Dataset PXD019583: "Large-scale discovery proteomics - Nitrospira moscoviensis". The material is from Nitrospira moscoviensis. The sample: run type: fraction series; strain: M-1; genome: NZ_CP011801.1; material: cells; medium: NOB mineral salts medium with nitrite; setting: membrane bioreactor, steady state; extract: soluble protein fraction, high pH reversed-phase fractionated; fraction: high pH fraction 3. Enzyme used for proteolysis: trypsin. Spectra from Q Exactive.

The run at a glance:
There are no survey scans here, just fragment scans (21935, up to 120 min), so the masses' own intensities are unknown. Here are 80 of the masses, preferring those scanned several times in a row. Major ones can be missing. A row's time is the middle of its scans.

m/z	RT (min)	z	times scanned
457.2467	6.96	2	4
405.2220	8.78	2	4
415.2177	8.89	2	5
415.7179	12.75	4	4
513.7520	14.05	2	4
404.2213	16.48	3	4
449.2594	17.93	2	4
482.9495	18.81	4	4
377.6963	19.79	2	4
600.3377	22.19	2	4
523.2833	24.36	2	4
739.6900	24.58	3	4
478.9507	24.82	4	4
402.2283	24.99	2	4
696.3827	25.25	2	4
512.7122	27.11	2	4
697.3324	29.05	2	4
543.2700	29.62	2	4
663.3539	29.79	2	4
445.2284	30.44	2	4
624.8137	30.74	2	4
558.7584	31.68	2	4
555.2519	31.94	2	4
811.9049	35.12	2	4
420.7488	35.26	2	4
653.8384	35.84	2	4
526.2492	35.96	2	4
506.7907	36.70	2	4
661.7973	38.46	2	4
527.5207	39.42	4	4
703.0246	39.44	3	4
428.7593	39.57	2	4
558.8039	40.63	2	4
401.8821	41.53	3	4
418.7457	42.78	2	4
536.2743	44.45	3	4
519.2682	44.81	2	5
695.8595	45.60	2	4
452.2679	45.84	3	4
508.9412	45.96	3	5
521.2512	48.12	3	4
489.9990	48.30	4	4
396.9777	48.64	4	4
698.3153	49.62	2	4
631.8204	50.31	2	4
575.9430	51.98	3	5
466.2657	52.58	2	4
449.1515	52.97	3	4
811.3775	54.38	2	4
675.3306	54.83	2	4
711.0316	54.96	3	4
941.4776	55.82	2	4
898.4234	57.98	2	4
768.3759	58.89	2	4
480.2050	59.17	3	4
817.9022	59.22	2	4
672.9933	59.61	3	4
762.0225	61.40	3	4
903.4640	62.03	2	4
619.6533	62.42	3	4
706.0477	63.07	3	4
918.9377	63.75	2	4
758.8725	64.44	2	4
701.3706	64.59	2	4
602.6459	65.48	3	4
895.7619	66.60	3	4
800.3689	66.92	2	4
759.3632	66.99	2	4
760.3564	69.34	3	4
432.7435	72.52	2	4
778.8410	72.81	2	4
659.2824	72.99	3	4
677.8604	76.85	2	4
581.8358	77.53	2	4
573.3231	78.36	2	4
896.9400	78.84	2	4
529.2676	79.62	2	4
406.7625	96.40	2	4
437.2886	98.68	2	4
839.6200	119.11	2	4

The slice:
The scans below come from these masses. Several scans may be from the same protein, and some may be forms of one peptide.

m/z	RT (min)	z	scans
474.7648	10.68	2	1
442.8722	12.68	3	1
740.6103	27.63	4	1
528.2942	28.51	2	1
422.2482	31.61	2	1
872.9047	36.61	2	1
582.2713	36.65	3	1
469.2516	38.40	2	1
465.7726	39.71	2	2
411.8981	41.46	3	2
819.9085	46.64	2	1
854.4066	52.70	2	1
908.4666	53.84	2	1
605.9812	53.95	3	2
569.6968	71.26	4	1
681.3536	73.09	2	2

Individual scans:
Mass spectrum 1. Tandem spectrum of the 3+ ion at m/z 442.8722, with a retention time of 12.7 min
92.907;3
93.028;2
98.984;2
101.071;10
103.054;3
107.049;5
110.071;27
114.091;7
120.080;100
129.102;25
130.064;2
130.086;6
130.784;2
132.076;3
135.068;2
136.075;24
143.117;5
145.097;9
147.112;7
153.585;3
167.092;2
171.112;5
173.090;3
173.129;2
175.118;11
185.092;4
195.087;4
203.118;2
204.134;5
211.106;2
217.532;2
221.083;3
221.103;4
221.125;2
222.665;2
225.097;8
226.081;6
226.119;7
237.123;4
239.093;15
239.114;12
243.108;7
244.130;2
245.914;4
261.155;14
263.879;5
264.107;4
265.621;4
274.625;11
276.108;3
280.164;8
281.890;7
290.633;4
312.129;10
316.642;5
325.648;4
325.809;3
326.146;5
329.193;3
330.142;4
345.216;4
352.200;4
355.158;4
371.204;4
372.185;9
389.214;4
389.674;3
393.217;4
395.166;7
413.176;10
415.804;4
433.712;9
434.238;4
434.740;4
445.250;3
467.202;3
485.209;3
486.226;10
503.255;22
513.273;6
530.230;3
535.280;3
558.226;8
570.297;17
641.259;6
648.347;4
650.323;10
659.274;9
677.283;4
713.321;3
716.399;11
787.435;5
Putative IDs:
* SSHTYTFNQNK - very strong
Assignments: imm(Q) (101.071); imm(H) (110.071); imm(F) (120.080); y1-H2O (129.102); y1-NH3 (130.086); imm(Y) (136.075); y1 (147.112); internal HT-H2O (221.103); internal SH (225.097); internal HT (239.114); internal NQ (243.108); y2-NH3 (244.130); y2 (261.155); b3 (312.129); internal SHT (326.146); b6-H2O^2+ (330.142); y3-H2O (371.204); y3-NH3 (372.185); y3 (389.214); b4-H2O (395.166); b4 (413.176); y4-NH3 (486.226); y4 (503.255); b5-H2O (558.226); y5 (650.323); b6-H2O (659.274); b6 (677.283)

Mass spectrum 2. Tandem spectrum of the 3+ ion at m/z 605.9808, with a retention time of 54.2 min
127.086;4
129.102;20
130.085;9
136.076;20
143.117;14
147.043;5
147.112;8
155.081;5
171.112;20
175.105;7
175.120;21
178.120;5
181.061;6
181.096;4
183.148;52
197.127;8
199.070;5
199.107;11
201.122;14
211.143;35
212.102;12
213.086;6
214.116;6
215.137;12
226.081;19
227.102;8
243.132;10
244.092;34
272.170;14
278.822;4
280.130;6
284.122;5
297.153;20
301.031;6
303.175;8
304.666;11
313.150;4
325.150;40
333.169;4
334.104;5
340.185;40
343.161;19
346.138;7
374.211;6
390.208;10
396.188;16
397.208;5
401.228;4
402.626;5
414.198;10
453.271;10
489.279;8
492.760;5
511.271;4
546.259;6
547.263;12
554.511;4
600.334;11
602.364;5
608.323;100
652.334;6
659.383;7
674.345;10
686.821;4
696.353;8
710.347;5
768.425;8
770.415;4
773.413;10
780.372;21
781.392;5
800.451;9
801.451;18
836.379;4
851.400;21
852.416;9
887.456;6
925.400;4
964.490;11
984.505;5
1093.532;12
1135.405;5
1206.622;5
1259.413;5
Putative IDs:
* ENVAVPLELAGDPHAGAR - very strong
Assignments: y1 (175.120); b2-H2O (226.081); b2 (244.092); y3 (303.175); y6^2+ (304.666); b3-H2O (325.150); internal PLE (340.185); b3 (343.161); y4 (374.211); b4-H2O (396.188); b4 (414.198); internal PLEL (453.271); y5 (511.271); y11^2+ (547.263); y6 (608.323); y13^2+ (652.334); y8 (780.372); y9 (851.400); y10 (964.490); y11 (1093.532); y12 (1206.622)

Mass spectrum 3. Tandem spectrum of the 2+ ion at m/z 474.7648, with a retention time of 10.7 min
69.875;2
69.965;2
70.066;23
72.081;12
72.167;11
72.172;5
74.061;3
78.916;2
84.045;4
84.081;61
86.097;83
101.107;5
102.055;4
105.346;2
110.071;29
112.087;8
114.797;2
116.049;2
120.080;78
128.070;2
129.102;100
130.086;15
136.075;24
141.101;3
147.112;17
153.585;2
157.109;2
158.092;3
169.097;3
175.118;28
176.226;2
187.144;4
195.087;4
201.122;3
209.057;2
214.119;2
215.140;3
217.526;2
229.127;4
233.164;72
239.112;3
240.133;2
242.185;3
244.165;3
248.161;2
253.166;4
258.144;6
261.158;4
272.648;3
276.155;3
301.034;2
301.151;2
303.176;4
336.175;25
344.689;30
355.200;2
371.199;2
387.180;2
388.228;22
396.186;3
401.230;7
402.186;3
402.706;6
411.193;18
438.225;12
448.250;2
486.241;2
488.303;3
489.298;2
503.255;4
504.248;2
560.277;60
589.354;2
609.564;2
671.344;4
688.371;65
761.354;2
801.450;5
Putative IDs:
* FIKGDNVR - very strong
Assignments: imm(V) (72.081); imm(K-NH3) (84.081); imm(L/I) (86.097); imm(K) (101.107); imm(R-NH3) (112.087); imm(F) (120.080); y1-H2O (157.109); y1-NH3 (158.092); y1 (175.118); internal NV (214.119); a2 (233.164); internal IK (242.185); b2 (261.158); internal KGD (301.151); y6-NH3^2+ (336.175); y6^2+ (344.689); y3-NH3 (371.199); y3 (388.228); y7^2+ (401.230); y4 (503.255); y5 (560.277); y6-NH3 (671.344); y6 (688.371); y7 (801.450)

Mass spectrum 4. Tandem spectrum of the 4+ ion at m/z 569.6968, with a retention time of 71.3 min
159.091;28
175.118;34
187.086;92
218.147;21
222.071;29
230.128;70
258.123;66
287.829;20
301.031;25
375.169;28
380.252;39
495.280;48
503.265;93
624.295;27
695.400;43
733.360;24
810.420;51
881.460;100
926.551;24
Putative IDs: no peptide assigned

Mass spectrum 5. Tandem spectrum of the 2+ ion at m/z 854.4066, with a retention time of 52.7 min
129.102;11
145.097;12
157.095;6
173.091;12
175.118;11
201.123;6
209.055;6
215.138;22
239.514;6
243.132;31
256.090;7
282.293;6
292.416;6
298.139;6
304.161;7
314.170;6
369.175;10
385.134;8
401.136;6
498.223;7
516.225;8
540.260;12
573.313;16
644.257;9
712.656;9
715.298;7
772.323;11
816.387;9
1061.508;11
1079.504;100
Putative IDs:
* IEADSLPPIGAHAGDSSA - strong
Assignments: internal SL (201.123); a2 (215.138); b2 (243.132); b3 (314.170); b5-H2O (498.223); b5 (516.225); y12^2+ (540.260); internal PPIGAH (573.313); y7 (644.257); y8 (715.298); y9 (772.323); y12-H2O (1061.508); y12 (1079.504)

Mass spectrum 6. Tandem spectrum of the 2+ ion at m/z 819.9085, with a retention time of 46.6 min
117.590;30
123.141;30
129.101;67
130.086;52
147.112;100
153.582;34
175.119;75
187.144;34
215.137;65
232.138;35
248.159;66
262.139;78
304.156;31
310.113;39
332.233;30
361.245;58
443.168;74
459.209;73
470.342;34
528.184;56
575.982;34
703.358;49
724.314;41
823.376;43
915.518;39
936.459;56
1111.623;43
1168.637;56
Putative IDs:
* MSDHGPVVLLQAEDK - very strong
Assignments: y1-H2O (129.101); y1-NH3 (130.086); y1 (147.112); y2 (262.139); internal DHG (310.113); b5 (528.184); y6 (703.358); b7 (724.314); b8 (823.376); y8 (915.518); b9 (936.459); y10 (1111.623); y11 (1168.637)

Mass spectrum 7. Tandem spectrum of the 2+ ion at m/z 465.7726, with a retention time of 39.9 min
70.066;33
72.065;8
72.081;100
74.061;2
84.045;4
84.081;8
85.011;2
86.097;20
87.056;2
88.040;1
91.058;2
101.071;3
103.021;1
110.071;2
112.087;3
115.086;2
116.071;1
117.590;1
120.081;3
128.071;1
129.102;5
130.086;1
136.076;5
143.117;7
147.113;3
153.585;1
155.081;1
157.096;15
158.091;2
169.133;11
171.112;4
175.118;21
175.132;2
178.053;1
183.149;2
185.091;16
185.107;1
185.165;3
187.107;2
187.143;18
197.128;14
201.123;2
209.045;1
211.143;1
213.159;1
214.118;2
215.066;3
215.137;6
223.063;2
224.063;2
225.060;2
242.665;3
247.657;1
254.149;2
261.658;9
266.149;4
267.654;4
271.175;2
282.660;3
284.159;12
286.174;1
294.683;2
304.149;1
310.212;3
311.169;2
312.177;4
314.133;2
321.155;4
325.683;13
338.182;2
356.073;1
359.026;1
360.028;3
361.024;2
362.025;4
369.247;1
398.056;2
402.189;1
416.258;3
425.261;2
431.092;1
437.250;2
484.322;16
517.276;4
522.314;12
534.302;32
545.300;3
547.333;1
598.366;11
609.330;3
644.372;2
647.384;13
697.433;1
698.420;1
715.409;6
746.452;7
Putative IDs:
* SPVLPVYR - very strong
Assignments: imm(P) (70.066); imm(V) (72.081); imm(L/I) (86.097); imm(R-NH3) (112.087); imm(Y) (136.076); a2 (157.096); y1-NH3 (158.091); internal PV-CO (169.133); y1 (175.118); internal LP-CO (183.149); b2 (185.091); internal VL-CO (185.165); internal PV (197.128); internal LP (211.143); internal VL (213.159); b3-H2O (266.149); y4^2+ (267.654); b3 (284.159); internal PVL (310.212); y2-NH3 (321.155); y2 (338.182); y3 (437.250); y4-NH3 (517.276); y4 (534.302); y5 (647.384); y6 (746.452)

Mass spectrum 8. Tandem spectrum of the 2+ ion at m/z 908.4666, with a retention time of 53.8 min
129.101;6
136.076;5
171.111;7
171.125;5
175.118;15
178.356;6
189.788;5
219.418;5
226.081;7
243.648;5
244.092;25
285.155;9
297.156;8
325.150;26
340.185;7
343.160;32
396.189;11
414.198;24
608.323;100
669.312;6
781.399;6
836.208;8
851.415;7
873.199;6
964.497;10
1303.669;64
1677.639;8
Same neutral mass as scan 2, at another charge and at about the same time. Shared peaks include that scan's b2, b3, b4, y1, y6, y9 and y10.
Putative IDs:
* ENVAVPLELAGDPHAGAR - strong
Assignments: internal VA (171.111); y1 (175.118); b2-H2O (226.081); b2 (244.092); internal NVA (285.155); b3-H2O (325.150); internal PLE (340.185); b3 (343.160); b4-H2O (396.189); b4 (414.198); y6 (608.323); y9 (851.415); y10 (964.497); y13 (1303.669)

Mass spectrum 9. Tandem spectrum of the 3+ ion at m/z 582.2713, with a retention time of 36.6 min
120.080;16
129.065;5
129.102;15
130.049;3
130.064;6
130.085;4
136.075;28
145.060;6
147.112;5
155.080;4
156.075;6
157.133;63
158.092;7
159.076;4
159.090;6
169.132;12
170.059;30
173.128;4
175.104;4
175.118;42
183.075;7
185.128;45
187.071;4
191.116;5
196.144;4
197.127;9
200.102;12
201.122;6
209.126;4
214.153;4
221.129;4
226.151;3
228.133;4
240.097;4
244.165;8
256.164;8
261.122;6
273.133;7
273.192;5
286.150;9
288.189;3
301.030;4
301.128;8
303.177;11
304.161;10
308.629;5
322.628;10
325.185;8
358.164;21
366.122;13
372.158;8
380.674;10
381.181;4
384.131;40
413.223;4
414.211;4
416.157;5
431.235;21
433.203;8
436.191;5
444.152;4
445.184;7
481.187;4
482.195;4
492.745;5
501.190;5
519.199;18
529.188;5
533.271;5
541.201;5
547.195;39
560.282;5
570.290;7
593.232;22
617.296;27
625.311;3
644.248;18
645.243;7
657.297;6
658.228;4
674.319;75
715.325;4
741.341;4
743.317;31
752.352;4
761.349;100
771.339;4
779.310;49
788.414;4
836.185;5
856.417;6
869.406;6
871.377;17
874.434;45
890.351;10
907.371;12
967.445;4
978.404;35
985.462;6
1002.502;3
Putative IDs:
* MDHYPVQLSGGEQQR - very strong
Assignments: imm(Y) (136.075); internal SG (145.060); y1-NH3 (158.092); internal GE-CO (159.076); internal PV-CO (169.132); internal LS-CO (173.128); y1 (175.118); internal GE (187.071); internal PV (197.127); internal LS (201.122); internal VQ (228.133); internal YP (261.122); internal HY-CO (273.133); y2-NH3 (286.150); internal HY (301.128); y2 (303.177); b5^2+ (322.628); internal PVQ (325.185); b3-H2O (366.122); b6^2+ (372.158); y7^2+ (381.181); b3 (384.131); y3-H2O (413.223); y3-NH3 (414.211); internal DHY (416.157); y3 (431.235); b7^2+ (436.191); y9-H2O^2+ (492.745); a4 (519.199); b4-H2O (529.188); b4 (547.195); y4 (560.282); y5 (617.296); b5 (644.248); y6-NH3 (657.297); y6 (674.319); a6 (715.325); b6 (743.317); y7 (761.349); y8-H2O (856.417); b7 (871.377); y8 (874.434); y9-NH3 (985.462); y9 (1002.502)

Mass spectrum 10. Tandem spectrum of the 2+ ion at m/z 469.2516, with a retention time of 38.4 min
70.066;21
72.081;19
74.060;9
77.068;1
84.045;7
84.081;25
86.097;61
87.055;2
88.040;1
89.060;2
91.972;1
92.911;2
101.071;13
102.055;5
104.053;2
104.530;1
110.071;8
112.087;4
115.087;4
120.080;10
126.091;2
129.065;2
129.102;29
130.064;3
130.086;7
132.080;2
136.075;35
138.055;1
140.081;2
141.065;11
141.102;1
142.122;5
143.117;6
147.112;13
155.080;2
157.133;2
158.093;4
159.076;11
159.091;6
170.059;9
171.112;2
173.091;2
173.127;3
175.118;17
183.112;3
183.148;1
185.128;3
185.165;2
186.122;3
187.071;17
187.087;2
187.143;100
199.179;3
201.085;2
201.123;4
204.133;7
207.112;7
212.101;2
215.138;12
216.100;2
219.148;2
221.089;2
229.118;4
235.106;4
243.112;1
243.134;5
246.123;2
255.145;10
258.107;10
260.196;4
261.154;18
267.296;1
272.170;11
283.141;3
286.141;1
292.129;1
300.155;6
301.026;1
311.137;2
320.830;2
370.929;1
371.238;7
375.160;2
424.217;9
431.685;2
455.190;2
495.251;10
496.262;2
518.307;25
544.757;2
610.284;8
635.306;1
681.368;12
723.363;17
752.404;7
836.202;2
Putative IDs:
* TILDAYGGK - very strong
Assignments: a1 (74.060); imm(K-NH3) (84.081); imm(L/I) (86.097); imm(D) (88.040); y1-H2O (129.102); y1-NH3 (130.086); imm(Y) (136.075); y1 (147.112); y2-H2O (186.122); a2 (187.143); internal LD-CO (201.123); y2 (204.133); internal AY-CO (207.112); b2 (215.138); internal YG (221.089); internal LD (229.118); internal AY (235.106); y3 (261.154); internal AYG (292.129); internal LDA (300.155); y4 (424.217); y5 (495.251); y6 (610.284); y7 (723.363)
Probably co-isolated: ADAYFVPR/2 at m/z 469.74, with y1 (175.118); b2 (187.071); b3 (258.107); y2 (272.170); y3 (371.238); y4 (518.307); y5 (681.368); y6 (752.404)

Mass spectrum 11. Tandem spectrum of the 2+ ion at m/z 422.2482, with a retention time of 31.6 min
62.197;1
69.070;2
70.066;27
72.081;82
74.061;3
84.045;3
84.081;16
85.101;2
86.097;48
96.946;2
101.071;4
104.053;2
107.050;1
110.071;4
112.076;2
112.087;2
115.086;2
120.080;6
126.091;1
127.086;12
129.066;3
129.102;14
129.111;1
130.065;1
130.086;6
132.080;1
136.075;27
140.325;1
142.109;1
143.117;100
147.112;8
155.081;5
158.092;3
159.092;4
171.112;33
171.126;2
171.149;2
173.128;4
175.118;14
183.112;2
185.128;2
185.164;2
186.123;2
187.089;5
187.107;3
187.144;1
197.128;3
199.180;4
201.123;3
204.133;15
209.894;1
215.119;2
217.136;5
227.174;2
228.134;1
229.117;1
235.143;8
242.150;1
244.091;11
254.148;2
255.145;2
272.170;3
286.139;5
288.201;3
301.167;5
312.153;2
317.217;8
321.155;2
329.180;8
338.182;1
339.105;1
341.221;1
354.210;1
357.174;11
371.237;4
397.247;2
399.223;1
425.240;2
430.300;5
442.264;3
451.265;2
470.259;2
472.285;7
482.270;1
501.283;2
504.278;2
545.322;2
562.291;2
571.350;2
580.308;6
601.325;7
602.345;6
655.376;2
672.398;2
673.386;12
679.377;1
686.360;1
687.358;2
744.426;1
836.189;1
Putative IDs:
* AVAGDLLGK - very strong
Assignments: imm(V) (72.081); imm(K-NH3) (84.081); imm(L/I) (86.097); internal AG-CO (101.071); internal AG (129.066); y1-H2O (129.102); y1-NH3 (130.086); a2 (143.117); y1 (147.112); b2 (171.112); y2-H2O (186.123); y2-NH3 (187.107); internal LL-CO (199.180); internal DL-CO (201.123); y2 (204.133); internal LL (227.174); internal VAG (228.134); internal DL (229.117); b3 (242.150); internal AGD (244.091); internal GDL (286.139); y3 (317.217); internal AGDL (357.174); internal GDLL (399.223); y4 (430.300); y5 (545.322); y6 (602.345); y7-H2O (655.376); y7 (673.386); b8-H2O (679.377)

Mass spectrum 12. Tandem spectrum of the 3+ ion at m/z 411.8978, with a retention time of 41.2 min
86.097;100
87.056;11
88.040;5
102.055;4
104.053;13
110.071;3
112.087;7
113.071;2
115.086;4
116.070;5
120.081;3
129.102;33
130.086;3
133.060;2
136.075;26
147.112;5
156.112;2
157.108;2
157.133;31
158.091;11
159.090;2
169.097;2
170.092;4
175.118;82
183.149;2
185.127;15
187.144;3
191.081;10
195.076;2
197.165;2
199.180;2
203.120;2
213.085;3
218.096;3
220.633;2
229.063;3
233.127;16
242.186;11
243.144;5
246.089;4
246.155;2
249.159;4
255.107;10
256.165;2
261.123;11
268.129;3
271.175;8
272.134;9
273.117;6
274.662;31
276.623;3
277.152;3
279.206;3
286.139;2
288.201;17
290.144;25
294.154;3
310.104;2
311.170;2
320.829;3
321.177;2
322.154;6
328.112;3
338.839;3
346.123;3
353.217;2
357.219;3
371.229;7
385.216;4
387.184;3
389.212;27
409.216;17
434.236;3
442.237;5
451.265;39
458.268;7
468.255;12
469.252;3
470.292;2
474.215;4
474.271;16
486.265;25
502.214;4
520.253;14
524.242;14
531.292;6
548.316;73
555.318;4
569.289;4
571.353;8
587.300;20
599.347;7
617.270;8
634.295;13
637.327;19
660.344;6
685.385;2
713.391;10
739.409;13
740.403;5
Putative IDs:
* LKETDVPYLR - very strong
Assignments: imm(L/I) (86.097); imm(D) (88.040); imm(E) (102.055); imm(R-NH3) (112.087); imm(Y) (136.075); y1-H2O (157.108); y1-NH3 (158.091); y1 (175.118); internal PY-CO (233.127); b2 (242.186); internal YL-CO (249.159); internal PY (261.123); y2-NH3 (271.175); y4^2+ (274.662); internal YL (277.152); y2 (288.201); b5^2+ (294.154); internal ETD-H2O (328.112); internal ETD (346.123); b3-H2O (353.217); b3 (371.229); y3-NH3 (434.236); y3 (451.265); internal KETD (474.215); y4-NH3 (531.292); y4 (548.316); b5-H2O (569.289); b5 (587.300)
Probably co-isolated: DRLTINMVDR/3 at m/z 411.55, with b2 (272.134); y2 (290.144); b3 (385.216); y3 (389.212); b4 (486.265); y4 (520.253); b5 (599.347); y5 (634.295); b6 (713.391)

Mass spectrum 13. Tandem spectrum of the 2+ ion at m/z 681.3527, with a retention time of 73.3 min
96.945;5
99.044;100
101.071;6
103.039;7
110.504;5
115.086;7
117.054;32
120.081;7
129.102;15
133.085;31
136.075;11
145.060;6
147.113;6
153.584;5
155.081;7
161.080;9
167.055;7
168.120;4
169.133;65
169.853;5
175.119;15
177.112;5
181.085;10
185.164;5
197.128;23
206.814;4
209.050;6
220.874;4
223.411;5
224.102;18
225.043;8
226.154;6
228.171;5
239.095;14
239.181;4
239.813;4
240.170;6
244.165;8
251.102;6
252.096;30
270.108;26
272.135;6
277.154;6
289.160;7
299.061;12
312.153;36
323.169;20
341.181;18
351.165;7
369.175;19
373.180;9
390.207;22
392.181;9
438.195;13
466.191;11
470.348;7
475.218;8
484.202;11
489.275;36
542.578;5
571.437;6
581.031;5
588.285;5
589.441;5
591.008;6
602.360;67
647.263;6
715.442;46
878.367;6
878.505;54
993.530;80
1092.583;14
Putative IDs:
* N(deam)GPVDYIIVTNR - very strong
Assignments: imm(Y) (136.075); a2 (145.060); internal GP (155.081); internal PV-CO (169.133); y1 (175.119); internal PV (197.128); b3-H2O (252.096); b3 (270.108); y2-NH3 (272.135); internal YI (277.154); y2 (289.160); internal PVD (312.153); a4 (341.181); b4-H2O (351.165); b4 (369.175); y3-NH3 (373.180); y3 (390.207); internal DYI (392.181); b5-H2O (466.191); internal PVDY (475.218); b5 (484.202); y4 (489.275); y5 (602.360); b6 (647.263); y6 (715.442); y7 (878.505); y8 (993.530)

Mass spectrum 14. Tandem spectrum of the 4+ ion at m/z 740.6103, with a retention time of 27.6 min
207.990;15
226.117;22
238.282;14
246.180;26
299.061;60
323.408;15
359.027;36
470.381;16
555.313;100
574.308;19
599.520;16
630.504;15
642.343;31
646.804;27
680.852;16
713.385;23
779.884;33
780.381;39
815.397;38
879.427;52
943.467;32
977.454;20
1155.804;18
Putative IDs:
* EAKPQPTTQTHPAGNAQASTTEASPPDVK - strong
Assignments: internal PQ (226.117); y2 (246.180); y5 (555.313); y6 (642.343); y7 (713.385); b15^2+ (779.884); b15^2+ M+1 (780.381); b16^2+ (815.397); b17^2+ (879.427); y9 (943.467)

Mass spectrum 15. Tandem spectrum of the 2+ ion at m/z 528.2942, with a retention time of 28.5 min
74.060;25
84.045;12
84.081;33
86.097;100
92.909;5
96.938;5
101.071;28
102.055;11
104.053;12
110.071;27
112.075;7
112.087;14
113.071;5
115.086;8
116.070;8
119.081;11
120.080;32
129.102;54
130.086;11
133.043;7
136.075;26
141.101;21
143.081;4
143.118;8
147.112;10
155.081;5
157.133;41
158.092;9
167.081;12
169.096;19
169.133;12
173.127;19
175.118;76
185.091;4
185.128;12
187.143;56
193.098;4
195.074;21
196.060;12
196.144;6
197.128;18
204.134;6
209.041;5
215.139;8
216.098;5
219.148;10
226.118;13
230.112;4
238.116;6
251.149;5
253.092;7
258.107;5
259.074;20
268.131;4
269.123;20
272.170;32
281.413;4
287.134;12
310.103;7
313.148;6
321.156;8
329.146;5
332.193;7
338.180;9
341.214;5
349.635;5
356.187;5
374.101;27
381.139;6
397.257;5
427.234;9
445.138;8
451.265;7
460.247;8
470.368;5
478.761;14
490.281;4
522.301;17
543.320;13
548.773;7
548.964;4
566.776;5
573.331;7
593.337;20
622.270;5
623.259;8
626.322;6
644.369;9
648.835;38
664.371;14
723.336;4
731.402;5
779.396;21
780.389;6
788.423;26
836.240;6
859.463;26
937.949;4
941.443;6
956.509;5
Putative IDs:
* VPAGSALAVDR - very strong
Assignments: imm(L/I) (86.097); imm(R-NH3) (112.087); y1-NH3 (158.092); a2 (169.133); y1 (175.118); b2 (197.128); internal AGS (216.098); internal PAG (226.118); internal AGSA (287.134); internal PAGS (313.148); y4 (460.247); y10^2+ (478.761); y5 (573.331); y6 (644.369); y7 (731.402); y8 (788.423); y9 (859.463); y10 (956.509)

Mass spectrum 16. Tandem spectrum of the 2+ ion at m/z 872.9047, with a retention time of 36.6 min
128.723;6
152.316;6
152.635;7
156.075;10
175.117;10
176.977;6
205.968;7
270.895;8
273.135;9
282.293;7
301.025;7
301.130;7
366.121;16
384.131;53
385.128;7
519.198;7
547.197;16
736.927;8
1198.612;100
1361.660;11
The same neutral mass as scan 9, in a different charge state and at about the same time. Shared peaks include that scan's b3, b4 and y1.
Putative IDs:
* MDHYPVQLSGGEQQR - weak
Assignments: y1 (175.117); internal HY-CO (273.135); internal HY (301.130); b3-H2O (366.121); b3 (384.131); a4 (519.198); b4 (547.197); y11 (1198.612); y12 (1361.660)

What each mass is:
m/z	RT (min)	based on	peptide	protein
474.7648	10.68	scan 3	FIKGDNVR	nusG
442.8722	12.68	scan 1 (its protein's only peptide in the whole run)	SSHTYTFNQNK	Uncharacterized protein (A0A0K2GES0) (rests on one peptide)
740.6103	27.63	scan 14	EAKPQPTTQTHPAGNAQASTTEASPPDVK	SWIM-type domain-containing protein (A0A0K2G7W1)
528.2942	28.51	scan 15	VPAGSALAVDR	trmFO
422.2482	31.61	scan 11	AVAGDLLGK	SWIM-type domain-containing protein (A0A0K2G7W1)
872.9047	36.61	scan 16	MDHYPVQLSGGEQQR (uncertain)	ybbA, if the peptide is right
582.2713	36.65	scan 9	MDHYPVQLSGGEQQR	ybbA
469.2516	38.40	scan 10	TILDAYGGK	BFN domain-containing protein (A0A0K2GGL2)
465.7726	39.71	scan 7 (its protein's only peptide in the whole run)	SPVLPVYR	PepSY domain-containing protein (A0A0K2GAZ8) (rests on one peptide)
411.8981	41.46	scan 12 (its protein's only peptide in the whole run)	LKETDVPYLR	ftsE (rests on one peptide)
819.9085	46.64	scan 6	MSDHGPVVLLQAEDK	BFN domain-containing protein (A0A0K2GGL2)
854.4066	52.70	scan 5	IEADSLPPIGAHAGDSSA	ybbA
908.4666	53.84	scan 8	ENVAVPLELAGDPHAGAR	ybbA
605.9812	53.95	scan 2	ENVAVPLELAGDPHAGAR	ybbA
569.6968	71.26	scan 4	unlabelled	-
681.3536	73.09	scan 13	N(deam)GPVDYIIVTNR	Metallo-beta-lactamase domain-containing protein (A0A0K2GAX6)

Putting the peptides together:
- Scans 2, 5, 8 and 9: 3 peptides of Putative transporter subunit: ATP-binding component of ABC superfamily (ybbA, A0A0K2G6Z6). These scans cover residues 102-119, 133-147 and 217-234 of its 234 residues. Scan 16 may belong here too.
- Scans 6 and 10: 2 peptides of BFN domain-containing protein (NITMOv2_3708, A0A0K2GGL2). These scans cover residues 45-59 and 93-101 of its 169 residues.
- Scans 11 and 14: 2 peptides of SWIM-type domain-containing protein (NITMOv2_0263, A0A0K2G7W1). These scans cover residues 114-142 and 266-274 of its 302 residues.